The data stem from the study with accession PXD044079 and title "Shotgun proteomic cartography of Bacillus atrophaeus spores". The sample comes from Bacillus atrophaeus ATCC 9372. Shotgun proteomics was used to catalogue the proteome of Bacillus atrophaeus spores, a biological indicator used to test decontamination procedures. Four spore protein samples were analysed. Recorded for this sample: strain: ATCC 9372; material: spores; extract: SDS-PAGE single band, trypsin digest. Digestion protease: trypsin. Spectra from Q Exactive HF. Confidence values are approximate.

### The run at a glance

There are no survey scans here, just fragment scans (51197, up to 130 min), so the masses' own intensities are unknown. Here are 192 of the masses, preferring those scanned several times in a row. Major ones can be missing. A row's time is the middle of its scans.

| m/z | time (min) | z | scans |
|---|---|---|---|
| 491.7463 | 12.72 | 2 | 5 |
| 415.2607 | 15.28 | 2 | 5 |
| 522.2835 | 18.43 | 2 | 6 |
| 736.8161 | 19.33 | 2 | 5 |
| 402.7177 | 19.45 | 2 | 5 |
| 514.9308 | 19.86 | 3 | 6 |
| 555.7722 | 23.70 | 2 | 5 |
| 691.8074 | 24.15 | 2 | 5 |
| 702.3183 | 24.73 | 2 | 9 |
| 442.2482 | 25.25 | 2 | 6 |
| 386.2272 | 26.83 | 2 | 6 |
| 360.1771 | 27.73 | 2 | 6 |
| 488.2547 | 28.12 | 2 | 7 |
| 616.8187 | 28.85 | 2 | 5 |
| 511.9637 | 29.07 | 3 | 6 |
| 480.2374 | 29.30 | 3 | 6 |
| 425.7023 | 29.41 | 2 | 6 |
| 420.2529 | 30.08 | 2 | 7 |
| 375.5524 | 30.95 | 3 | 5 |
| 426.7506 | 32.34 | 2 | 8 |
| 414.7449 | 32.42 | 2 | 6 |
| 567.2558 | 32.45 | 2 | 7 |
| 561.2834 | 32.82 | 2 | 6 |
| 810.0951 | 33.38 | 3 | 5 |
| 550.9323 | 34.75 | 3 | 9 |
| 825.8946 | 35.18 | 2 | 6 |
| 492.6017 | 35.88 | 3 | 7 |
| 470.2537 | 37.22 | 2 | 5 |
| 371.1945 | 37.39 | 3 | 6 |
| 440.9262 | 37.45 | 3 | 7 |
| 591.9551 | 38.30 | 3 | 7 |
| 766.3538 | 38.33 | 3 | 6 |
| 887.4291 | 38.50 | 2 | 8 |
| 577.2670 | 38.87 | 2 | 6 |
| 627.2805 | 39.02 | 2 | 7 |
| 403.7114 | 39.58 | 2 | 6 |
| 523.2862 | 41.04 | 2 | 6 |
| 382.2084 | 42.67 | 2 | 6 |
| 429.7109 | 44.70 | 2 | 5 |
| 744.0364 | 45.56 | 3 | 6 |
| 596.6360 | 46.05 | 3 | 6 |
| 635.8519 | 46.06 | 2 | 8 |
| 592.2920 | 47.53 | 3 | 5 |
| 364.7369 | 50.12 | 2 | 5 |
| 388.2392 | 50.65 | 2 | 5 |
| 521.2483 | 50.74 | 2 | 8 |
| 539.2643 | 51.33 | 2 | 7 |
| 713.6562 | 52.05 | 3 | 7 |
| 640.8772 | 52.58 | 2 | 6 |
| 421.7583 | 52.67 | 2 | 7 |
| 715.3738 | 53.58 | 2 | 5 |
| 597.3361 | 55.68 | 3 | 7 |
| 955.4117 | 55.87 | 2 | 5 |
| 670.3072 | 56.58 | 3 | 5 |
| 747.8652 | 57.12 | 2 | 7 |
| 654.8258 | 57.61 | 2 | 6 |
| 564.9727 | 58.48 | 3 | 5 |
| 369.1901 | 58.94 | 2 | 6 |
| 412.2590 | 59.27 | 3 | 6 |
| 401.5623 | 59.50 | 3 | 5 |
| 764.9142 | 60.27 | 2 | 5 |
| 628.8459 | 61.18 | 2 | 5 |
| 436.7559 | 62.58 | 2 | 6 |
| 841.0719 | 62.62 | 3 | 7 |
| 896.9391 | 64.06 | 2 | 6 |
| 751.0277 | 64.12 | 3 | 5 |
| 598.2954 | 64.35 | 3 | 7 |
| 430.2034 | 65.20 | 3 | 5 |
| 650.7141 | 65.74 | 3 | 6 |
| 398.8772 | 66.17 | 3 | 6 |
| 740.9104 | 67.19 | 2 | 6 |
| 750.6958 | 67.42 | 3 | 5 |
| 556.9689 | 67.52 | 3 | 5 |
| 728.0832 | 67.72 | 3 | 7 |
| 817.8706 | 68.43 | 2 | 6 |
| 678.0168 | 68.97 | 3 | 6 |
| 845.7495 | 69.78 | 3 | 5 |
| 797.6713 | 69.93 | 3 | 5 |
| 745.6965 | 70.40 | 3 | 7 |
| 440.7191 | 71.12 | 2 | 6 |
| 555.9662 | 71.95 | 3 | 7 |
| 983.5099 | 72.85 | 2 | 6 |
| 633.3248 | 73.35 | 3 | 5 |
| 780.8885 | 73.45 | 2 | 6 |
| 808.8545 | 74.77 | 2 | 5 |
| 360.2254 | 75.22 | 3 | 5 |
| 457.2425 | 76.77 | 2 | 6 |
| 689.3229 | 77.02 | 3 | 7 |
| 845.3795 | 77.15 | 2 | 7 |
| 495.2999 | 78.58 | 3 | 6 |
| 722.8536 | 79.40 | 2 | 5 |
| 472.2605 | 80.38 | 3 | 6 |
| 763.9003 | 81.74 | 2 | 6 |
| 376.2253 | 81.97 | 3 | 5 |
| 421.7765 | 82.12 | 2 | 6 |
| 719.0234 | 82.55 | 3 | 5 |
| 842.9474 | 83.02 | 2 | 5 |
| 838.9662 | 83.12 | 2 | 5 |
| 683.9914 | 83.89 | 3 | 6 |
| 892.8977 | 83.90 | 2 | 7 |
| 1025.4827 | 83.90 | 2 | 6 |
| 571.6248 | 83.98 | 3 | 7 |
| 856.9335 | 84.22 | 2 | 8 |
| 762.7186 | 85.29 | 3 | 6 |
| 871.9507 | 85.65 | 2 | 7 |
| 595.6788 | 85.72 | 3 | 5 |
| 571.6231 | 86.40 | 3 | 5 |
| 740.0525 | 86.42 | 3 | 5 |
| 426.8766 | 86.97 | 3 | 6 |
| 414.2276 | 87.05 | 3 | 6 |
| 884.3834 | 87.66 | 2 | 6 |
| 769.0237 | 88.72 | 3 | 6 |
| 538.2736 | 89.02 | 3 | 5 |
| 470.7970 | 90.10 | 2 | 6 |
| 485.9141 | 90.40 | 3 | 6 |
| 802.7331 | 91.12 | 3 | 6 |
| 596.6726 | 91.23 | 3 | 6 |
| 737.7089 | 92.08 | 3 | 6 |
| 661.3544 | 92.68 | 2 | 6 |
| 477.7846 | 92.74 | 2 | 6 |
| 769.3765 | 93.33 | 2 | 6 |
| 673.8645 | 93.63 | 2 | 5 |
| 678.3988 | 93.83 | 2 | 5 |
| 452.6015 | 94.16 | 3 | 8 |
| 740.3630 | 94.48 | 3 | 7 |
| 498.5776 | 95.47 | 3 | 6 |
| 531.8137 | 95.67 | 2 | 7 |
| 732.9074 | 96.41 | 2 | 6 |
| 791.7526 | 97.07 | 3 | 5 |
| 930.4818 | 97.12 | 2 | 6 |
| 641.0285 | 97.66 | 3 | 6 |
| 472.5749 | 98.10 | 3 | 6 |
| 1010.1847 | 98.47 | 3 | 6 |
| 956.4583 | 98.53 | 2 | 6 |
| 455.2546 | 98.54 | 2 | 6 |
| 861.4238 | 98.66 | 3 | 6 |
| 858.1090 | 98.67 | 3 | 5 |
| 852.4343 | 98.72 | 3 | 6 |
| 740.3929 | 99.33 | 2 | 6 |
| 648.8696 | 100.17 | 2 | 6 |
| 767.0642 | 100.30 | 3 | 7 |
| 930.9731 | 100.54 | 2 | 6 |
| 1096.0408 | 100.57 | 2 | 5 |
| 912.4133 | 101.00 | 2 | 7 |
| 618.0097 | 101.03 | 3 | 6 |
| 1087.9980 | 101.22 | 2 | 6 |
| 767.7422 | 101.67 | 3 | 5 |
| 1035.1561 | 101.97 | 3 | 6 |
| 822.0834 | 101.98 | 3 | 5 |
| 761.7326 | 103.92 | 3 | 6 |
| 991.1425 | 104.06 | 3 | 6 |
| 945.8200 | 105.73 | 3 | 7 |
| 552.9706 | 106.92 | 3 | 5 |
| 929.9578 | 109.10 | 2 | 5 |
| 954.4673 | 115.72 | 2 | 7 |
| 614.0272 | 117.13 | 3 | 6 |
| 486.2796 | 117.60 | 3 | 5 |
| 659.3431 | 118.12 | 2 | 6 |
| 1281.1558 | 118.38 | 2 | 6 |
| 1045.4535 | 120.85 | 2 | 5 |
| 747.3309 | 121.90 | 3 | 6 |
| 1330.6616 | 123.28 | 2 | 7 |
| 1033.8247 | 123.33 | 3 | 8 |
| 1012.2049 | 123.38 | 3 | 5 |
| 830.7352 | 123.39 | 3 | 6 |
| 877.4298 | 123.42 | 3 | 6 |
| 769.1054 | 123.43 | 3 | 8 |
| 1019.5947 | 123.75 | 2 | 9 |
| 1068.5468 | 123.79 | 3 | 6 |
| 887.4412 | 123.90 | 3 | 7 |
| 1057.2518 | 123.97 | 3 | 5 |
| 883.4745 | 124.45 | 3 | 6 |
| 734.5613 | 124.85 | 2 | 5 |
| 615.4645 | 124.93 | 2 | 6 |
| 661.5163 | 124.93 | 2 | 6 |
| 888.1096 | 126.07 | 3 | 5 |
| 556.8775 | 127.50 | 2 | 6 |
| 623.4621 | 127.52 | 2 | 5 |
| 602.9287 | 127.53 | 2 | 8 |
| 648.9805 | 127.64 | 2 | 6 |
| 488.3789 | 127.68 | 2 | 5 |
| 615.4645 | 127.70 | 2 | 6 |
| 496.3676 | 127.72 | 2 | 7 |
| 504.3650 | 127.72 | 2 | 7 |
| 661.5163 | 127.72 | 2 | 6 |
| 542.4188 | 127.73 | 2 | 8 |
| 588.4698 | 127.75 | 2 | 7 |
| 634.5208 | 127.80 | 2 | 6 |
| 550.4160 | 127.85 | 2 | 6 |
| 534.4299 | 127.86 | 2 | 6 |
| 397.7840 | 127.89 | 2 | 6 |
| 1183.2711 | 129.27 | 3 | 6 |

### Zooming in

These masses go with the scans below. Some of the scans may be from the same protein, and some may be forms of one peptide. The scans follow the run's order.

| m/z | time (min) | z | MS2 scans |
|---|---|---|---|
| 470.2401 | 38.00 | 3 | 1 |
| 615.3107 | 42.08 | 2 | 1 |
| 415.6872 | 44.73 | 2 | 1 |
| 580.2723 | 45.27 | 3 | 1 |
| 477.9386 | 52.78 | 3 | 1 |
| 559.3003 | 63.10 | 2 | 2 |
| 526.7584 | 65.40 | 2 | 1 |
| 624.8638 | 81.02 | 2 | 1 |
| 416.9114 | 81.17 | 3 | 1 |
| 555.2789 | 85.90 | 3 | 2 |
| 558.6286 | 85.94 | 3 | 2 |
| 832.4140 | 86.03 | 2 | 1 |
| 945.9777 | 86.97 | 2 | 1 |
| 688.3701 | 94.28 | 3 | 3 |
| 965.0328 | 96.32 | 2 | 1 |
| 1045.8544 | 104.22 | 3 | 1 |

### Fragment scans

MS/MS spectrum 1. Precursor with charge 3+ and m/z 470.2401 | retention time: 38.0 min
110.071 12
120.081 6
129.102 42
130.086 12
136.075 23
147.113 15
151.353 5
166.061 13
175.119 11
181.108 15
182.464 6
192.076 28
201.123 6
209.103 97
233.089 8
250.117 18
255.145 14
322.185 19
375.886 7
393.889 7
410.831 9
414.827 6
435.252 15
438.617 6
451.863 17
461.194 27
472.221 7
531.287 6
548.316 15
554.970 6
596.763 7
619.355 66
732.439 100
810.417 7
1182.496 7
Peak annotations: nothing assigned
Sequence: no reliable match

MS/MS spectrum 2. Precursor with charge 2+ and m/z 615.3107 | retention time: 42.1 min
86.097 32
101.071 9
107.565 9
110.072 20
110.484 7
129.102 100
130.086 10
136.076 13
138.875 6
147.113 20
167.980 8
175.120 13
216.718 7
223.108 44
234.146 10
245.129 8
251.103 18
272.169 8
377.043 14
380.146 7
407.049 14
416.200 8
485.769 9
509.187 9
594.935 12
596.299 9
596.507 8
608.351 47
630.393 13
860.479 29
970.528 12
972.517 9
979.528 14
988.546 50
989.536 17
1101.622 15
Peak annotations: y1 +K (147.113), y6 (608.351), y9 +EEI (979.528), b2 +SY (251.103), b3 +E (380.146), b4 +E (509.187), y1-H2O (129.102), y1-NH3 (130.086), a2 (223.108), immonium L/I (86.097), immonium H (110.072), immonium Y (136.076)
Sequence: SYEEIPGHGIK
Probability correct: 99%
Source protein: Cd(2+)-exporting ATPase (BATR1942_14705, A0ABM5M105)
Likely also present: KIQTETQLLR (2+, m/z 615.36): y1 (175.120), y5 (630.393), y7 (860.479), y8 (988.546), y9 (1101.622)

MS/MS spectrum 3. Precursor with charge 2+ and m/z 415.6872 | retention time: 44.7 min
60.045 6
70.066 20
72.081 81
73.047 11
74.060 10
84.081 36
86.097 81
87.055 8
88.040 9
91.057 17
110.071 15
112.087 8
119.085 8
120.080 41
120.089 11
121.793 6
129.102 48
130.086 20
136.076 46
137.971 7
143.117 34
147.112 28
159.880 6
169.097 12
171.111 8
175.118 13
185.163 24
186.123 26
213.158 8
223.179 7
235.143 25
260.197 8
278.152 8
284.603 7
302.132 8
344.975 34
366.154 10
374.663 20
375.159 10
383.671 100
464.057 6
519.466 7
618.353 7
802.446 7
Peak annotations: nothing assigned
Sequence: unidentified

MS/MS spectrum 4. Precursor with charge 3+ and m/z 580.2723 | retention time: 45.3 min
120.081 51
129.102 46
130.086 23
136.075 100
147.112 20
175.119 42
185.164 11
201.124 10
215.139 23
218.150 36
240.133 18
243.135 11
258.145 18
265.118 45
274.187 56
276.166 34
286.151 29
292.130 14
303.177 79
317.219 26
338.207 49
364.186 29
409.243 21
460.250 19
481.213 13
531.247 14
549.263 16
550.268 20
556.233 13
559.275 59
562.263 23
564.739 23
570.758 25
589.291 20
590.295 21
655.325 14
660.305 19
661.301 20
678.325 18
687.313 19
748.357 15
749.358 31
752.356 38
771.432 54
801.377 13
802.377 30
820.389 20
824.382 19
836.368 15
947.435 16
Peak annotations: nothing assigned
Sequence: no peptide assigned

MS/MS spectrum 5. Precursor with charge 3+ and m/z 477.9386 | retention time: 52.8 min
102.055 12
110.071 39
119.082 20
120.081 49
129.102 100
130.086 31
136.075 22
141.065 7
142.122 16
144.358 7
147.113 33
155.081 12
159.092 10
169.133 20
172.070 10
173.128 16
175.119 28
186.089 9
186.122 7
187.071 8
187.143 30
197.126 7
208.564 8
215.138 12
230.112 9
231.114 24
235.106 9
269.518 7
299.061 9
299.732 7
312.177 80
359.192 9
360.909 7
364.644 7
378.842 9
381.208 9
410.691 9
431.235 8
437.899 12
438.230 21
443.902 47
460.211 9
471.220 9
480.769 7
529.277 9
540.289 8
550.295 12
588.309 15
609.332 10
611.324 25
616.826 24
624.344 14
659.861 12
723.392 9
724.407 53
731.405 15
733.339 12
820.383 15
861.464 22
Peak annotations: y1 +R (175.119), y2 +H (312.177), y4 +ID (540.289), y5 +A (611.324), y6 +I (724.407), y7 +H (861.464), y7(2+) (431.235), y8(2+) +V (480.769), y11(2+) +GTV (609.332), y12(2+) +T (659.861), b2 +IT (215.138), b2-H2O (197.126), a2 (187.143), internal TGTV (359.192), immonium H (110.071)
Sequence: ITGTVVHIAIDHR
Probability correct: 99%
Source protein: Cd(2+)-exporting ATPase (BATR1942_14705, A0ABM5M105)

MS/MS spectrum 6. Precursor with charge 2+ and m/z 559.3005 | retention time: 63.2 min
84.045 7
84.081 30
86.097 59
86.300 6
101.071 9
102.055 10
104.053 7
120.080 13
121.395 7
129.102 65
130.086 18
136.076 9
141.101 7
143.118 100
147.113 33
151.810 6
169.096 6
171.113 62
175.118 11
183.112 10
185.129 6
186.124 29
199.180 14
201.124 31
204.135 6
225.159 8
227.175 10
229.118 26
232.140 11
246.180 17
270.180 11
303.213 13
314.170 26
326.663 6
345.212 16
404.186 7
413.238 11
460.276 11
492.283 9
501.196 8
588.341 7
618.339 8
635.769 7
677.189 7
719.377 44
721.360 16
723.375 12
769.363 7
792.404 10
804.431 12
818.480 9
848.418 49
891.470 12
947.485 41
Peak annotations: y1 +K (147.113), y4 +EAL (460.276), y6 +MQ (719.377), y7 +E (848.418), y8 +V (947.485), b2 +AV (171.113), b3 +V (270.180), y1-H2O (129.102), y1-NH3 (130.086), a2 (143.118), internal AL (185.129), internal VE-CO (201.124), internal VE (229.118), internal EAL (314.170), immonium E-H2O (84.045), immonium K-NH3 (84.081), immonium L/I (86.097), immonium Q (101.071), immonium E (102.055), immonium M (104.053)
Sequence: AVVEMQEALK
Probability correct: 99%
Source protein: UDP-N-acetylglucosamine--N-acetylmuramyl-(pentapeptide) pyrophosphoryl-undecaprenol N-acetylglucosamine transferase (murG, A0ABM5LW61)

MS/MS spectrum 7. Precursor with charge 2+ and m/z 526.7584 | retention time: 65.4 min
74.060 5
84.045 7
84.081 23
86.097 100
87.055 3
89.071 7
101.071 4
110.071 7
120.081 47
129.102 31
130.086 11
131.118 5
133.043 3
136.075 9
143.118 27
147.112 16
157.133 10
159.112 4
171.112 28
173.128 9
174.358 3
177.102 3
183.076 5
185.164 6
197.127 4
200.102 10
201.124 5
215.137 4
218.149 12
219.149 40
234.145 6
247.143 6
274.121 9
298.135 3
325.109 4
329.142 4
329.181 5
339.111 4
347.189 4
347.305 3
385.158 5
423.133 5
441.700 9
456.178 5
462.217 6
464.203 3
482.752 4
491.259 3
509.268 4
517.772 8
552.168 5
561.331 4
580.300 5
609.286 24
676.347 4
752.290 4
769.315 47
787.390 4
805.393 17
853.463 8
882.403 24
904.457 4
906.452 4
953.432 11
Peak annotations: y1 +K (147.112), y2 +A (218.149), y3 +E (347.189), y4 +D (462.217), y5 +F (609.286), y6 +C(cam) (769.315), y6(2+) (385.158), y7 +I (882.403), y7(2+) (441.700), y8 +A (953.432), b2 +VA (171.112), y1-H2O (129.102), y1-NH3 (130.086), y2-NH3 (201.124), y3-H2O (329.181), y6-NH3 (752.290), a2 (143.118), internal IC(cam) (274.121), internal C(cam)FD (423.133), immonium E-H2O (84.045), immonium K-NH3 (84.081), immonium L/I (86.097), immonium F (120.081), immonium C(cam) (133.043)
Sequence: VAIC(cam)FDEAK
Probability correct: 99%
Source protein: UDP-N-acetylglucosamine--N-acetylmuramyl-(pentapeptide) pyrophosphoryl-undecaprenol N-acetylglucosamine transferase (murG, A0ABM5LW61)

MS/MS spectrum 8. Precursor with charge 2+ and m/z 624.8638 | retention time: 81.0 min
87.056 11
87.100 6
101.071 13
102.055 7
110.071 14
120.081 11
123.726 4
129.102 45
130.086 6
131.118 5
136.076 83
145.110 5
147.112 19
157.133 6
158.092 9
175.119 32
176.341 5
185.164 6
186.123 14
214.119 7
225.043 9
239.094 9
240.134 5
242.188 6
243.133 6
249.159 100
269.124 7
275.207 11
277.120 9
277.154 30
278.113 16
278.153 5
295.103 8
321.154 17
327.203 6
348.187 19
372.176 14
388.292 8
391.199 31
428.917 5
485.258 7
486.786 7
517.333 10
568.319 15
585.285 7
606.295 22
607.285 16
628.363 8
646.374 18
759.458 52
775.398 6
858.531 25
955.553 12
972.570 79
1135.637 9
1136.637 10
Peak annotations: y1 +K (147.112), y2 +K (275.207), y3 +L (388.292), y4 +E (517.333), y5 +E (646.374), y6 +L (759.458), y7 +V (858.531), y8 +N (972.570), y8(2+) (486.786), y9 +Y (1135.637), y9(2+) (568.319), b2 +LY (277.154), b3 +N (391.199), y1-H2O (129.102), y1-NH3 (130.086), y5-H2O (628.363), y8-NH3 (955.553), a2 (249.159), internal NV-CO (186.123), internal NV (214.119), internal LK (242.188), internal LE (243.133), internal YN (278.113), internal NVL (327.203), internal LEE (372.176), internal LEEL (485.258), immonium N (87.056), immonium E (102.055), immonium Y (136.076), y9 isotope (1136.637)
Sequence: LYNVLEELKK
Probability correct: 99%
Source protein: UDP-N-acetylglucosamine--N-acetylmuramyl-(pentapeptide) pyrophosphoryl-undecaprenol N-acetylglucosamine transferase (murG, A0ABM5LW61)

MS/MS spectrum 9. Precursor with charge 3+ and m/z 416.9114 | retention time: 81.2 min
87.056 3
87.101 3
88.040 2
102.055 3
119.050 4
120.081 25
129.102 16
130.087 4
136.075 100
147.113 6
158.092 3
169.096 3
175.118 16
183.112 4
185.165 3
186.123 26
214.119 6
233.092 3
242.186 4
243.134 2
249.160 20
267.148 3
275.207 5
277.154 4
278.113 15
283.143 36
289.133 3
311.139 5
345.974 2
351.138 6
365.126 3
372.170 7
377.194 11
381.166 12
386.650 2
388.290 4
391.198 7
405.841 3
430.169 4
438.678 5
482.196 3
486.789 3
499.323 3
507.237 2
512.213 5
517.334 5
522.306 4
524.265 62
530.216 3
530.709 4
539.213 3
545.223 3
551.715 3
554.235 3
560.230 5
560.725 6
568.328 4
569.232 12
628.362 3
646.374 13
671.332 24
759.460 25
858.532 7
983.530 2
The same neutral mass as scan 8, at another charge and at about the same time. Recurring here: that scan's y1, y2, y3, y4, y5, y6, y7 and y8(2+).
Peak annotations: y1 +K (147.113), y2 +K (275.207), y3 +L (388.290), y4 +E (517.334), y5 +E (646.374), y6 +L (759.460), y7 +V (858.532), y8(2+) +N (486.789), b2 +LY (277.154), b3 +N (391.198), y1-H2O (129.102), y1-NH3 (130.087), y4-H2O (499.323), y5-H2O (628.362), a2 (249.160), immonium N (87.056), immonium E (102.055), immonium Y (136.075)
Sequence: LYNVLEELKK
Probability correct: 99%
Source protein: UDP-N-acetylglucosamine--N-acetylmuramyl-(pentapeptide) pyrophosphoryl-undecaprenol N-acetylglucosamine transferase (murG, A0ABM5LW61)

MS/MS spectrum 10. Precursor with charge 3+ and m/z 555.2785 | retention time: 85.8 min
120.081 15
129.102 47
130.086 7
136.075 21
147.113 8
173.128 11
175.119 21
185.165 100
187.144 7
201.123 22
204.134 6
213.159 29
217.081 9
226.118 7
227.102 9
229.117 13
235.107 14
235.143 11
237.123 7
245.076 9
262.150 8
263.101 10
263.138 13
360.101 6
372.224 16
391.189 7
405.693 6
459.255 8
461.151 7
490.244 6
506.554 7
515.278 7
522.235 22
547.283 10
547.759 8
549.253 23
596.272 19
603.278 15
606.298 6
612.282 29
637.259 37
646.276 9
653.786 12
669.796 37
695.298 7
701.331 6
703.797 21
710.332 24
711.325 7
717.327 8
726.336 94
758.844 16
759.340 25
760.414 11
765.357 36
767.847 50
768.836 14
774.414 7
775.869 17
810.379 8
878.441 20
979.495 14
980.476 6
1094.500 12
Peak annotations: y1 +R (175.119), y3 +SE (391.189), y4 +M (522.235), y5 +D (637.259), y6 +K (765.357), y7 +L (878.441), y8 +T (979.495), y8(2+) (490.244), y9 +D (1094.500), y9(2+) (547.759), y10(2+) +E (612.282), y11(2+) +D (669.796), y12(2+) +L (726.336), y13(2+) +V (775.869), b2 +IV (213.159), y10-H2O(2+) (603.278), y12-H2O(2+) (717.327), a2 (185.165), internal LD-CO (201.123), internal DT (217.081), internal LD (229.117), internal DE (245.076), internal DED (360.101), internal DEDT (461.151)
Sequence: IVLDEDTLKDMSER
Probability correct: 99%
Source protein: UDP-N-acetylglucosamine--N-acetylmuramyl-(pentapeptide) pyrophosphoryl-undecaprenol N-acetylglucosamine transferase (murG, A0ABM5LW61)

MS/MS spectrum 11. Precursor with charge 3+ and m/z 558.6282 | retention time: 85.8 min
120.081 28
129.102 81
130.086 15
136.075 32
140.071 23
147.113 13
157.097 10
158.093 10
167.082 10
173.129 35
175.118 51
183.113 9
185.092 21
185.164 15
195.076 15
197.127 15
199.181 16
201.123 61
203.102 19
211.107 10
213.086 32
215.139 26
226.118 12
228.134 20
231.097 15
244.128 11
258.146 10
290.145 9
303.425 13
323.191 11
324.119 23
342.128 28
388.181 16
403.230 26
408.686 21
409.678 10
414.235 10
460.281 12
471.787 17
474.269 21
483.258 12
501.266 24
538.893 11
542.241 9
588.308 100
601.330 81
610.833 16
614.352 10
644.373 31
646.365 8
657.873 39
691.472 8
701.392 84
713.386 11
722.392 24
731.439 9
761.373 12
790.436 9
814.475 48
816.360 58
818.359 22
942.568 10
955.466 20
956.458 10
Peak annotations: y1 +R (175.118), y2 +D (290.145), y3 +L (403.230), y4 +A (474.269), y5 +N (588.308), y6 +I (701.392), y7 +L (814.475), y8 +K (942.568), y8(2+) (471.787), y11(2+) +SGD (601.330), y12(2+) +L (657.873), y13(2+) +E (722.392), b2 +ET (231.097), y1-NH3 (158.093), y13-H2O(2+) (713.386), b2-H2O (213.086), b3-H2O (342.128), b5-H2O (542.241), b9-H2O (955.466), b9-NH3 (956.458), a2 (203.102), internal LS-CO (173.129), internal LS-H2O (183.113), internal LS (201.123), internal IN (228.134), internal DK (244.128), internal LSG (258.146), internal SGDK (388.181), internal GDKL (414.235)
Sequence: ETELSGDKLINALDR
Probability correct: 99%
Source protein: UDP-N-acetylglucosamine--N-acetylmuramyl-(pentapeptide) pyrophosphoryl-undecaprenol N-acetylglucosamine transferase (murG, A0ABM5LW61)

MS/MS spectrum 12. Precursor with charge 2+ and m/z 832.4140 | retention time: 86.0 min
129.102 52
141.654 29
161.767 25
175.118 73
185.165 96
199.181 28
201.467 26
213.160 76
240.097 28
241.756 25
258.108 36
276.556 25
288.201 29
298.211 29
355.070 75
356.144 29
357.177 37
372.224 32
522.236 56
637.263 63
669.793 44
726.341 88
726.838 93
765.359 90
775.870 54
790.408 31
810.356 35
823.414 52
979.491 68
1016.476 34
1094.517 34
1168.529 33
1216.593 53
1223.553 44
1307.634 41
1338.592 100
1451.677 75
Same neutral mass as scan 10, in a different charge state and at about the same time. Shared peaks include scan 10's y4, y5, y6, y8, y9, y11(2+), y12(2+) and y13(2+).
Peak annotations: y1 +R (175.118), y4 +MSE (522.236), y5 +D (637.263), y6 +K (765.359), y8 +TL (979.491), y9 +D (1094.517), y10 +E (1223.553), y11 +D (1338.592), y11(2+) (669.793), y12 +L (1451.677), y12(2+) (726.341), y13(2+) +V (775.870), b2 +IV (213.160), a2 (185.165), prec-H2O(2+) (823.414), y12(2+) isotope (726.838)
Sequence: IVLDEDTLKDMSER
Probability correct: 99%
Source protein: UDP-N-acetylglucosamine--N-acetylmuramyl-(pentapeptide) pyrophosphoryl-undecaprenol N-acetylglucosamine transferase (murG, A0ABM5LW61)

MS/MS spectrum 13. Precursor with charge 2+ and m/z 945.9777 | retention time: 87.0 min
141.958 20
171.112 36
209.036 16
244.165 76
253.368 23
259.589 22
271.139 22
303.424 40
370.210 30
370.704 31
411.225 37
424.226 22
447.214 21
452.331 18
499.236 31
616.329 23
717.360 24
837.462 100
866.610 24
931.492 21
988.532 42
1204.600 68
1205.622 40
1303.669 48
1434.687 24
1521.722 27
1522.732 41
Peak annotations: y2 +PK (244.165), y6 (616.329), y10 (988.532), y12 +DT (1204.600), y13 +V (1303.669), y14 +M (1434.687), y15 +S (1521.722), b2 +VA (171.112), b5 +AGA (370.210), internal AAGA (271.139), y15 isotope (1522.732)
Sequence: VAAGASMVDTSALTGESVPK
Probability correct: 90%
Source protein: Cd(2+)-exporting ATPase (BATR1942_14705, A0ABM5M105)

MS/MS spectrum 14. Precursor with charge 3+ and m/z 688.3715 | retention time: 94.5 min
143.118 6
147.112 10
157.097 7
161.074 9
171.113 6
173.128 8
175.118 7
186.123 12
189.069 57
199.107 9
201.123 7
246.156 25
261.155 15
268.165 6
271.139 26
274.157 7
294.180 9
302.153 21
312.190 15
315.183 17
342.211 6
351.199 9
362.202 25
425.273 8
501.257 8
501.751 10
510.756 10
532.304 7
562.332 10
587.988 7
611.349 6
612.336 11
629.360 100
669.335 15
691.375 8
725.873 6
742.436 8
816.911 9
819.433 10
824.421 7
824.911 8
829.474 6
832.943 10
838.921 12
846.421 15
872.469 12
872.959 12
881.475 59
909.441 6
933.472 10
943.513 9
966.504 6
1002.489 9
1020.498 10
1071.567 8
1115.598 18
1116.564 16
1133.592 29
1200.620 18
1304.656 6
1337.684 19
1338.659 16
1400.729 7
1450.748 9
Peak annotations: y1 +K (147.112), y2 +N (261.155), y3 +T (362.202), y5 +GI (532.304), y6 +P (629.360), y6(2+) (315.183), y7 +L (742.436), y8 +S (829.474), y9 +N (943.513), y10 +Q (1071.567), y11 +E (1200.620), y12 +H (1337.684), y12(2+) (669.335), y13 +I (1450.748), y13(2+) (725.873), y15(2+) +TI (832.943), y16(2+) +P (881.475), y16(3+) (587.988), b2 +MG (189.069), b3 +I (302.153), y6-H2O (611.349), y6-NH3 (612.336), y16-H2O(2+) (872.469), y16-NH3(2+) (872.959), a2 (161.074), a3 (274.157), internal GI-CO (143.118), internal GI (171.113), internal SL-CO (173.128), internal PT (199.107), internal SL (201.123), internal GIP (268.165), internal IPT-H2O (294.180), internal IPT (312.190), internal IPTI (425.273), internal PTIIH (562.332), internal PTIIHE (691.375)
Sequence: MGIPTIIHEQNSLPGITNK
Probability correct: 99%
Source protein: UDP-N-acetylglucosamine--N-acetylmuramyl-(pentapeptide) pyrophosphoryl-undecaprenol N-acetylglucosamine transferase (murG, A0ABM5LW61)

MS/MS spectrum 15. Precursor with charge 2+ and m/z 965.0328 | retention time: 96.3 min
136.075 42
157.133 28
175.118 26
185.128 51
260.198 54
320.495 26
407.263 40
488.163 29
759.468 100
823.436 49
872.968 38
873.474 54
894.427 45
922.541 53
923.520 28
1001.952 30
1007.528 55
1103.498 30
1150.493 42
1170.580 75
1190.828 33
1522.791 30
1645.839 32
Peak annotations: y2 +IK (260.198), y3 +F (407.263), y7 (759.468), y8 +Y (922.541), y17 (1645.839), y17(2+) (823.436), y18(2+) +V (872.968), b2 +IA (185.128), b11 (894.427), b12 +I (1007.528), b13 +Y (1170.580), b17 (1522.791), a2 (157.133), immonium Y (136.075), y18(2+) isotope (873.474)
Sequence: IAVSGGGTGGHIYPALAFIK
Probability correct: 90%
Source protein: UDP-N-acetylglucosamine--N-acetylmuramyl-(pentapeptide) pyrophosphoryl-undecaprenol N-acetylglucosamine transferase (murG, A0ABM5LW61)

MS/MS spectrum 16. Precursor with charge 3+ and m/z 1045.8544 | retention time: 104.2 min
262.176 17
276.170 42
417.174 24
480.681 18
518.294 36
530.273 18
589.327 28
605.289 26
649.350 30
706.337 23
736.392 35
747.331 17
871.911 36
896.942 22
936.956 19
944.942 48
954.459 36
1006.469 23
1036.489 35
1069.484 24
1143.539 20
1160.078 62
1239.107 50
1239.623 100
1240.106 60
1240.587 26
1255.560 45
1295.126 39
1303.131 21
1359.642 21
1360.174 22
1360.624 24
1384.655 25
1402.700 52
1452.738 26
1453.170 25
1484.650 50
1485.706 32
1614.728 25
Peak annotations: y5 (649.350), y11 (1402.700), y21(2+) (1160.078), y23(2+) +SA (1239.107), y24(2+) +Q (1303.131), y27(2+) +GEL (1452.738), b4 (417.174), b5 +L (530.273), b14-H2O (1255.560), b16-H2O (1485.706), b21-H2O(2+) (1036.489)
Sequence: VMGELQSAGGAASNMVTKPFLHQMPEYLK picked at isotope +1
Probability correct: 90%
Source protein: UDP-N-acetylglucosamine--N-acetylmuramyl-(pentapeptide) pyrophosphoryl-undecaprenol N-acetylglucosamine transferase (murG, A0ABM5LW61)

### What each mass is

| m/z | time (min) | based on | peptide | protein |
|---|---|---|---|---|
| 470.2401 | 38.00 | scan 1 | no label | - |
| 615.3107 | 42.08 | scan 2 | SYEEIPGHGIK | Cd(2+)-exporting ATPase (A0ABM5M105) |
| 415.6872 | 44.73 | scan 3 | no label | - |
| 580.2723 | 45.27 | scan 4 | no label | - |
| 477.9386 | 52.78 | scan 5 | ITGTVVHIAIDHR | Cd(2+)-exporting ATPase (A0ABM5M105) |
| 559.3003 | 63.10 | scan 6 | AVVEMQEALK | murG |
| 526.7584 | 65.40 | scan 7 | VAIC(cam)FDEAK | murG |
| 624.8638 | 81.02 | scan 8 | LYNVLEELKK | murG |
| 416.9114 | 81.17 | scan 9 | LYNVLEELKK | murG |
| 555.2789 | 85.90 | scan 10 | IVLDEDTLKDMSER | murG |
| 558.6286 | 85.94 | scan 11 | ETELSGDKLINALDR | murG |
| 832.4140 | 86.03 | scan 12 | IVLDEDTLKDMSER | murG |
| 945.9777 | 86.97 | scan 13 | VAAGASMVDTSALTGESVPK | Cd(2+)-exporting ATPase (A0ABM5M105) |
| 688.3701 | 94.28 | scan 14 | MGIPTIIHEQNSLPGITNK | murG |
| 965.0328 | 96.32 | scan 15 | IAVSGGGTGGHIYPALAFIK | murG |
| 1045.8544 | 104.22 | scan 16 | VMGELQSAGGAASNMVTKPFLHQMPEYLK picked at isotope +1 | murG |

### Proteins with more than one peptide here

- Scans 2, 5 and 13: 3 peptides of Cd(2+)-exporting ATPase (BATR1942_14705, A0ABM5M105). These scans cover residues 240-259, 462-472 and 500-512 of its 703 residues.
- Scans 6, 7, 8, 9, 10, 11, 12, 14, 15 and 16: 8 peptides of UDP-N-acetylglucosamine--N-acetylmuramyl-(pentapeptide) pyrophosphoryl-undecaprenol N-acetylglucosamine transferase (murG, A0ABM5LW61). These scans cover residues 3-22, 114-132, 141-149, 204-213, 231-259, 314-342 and 355-364 of its 364 residues.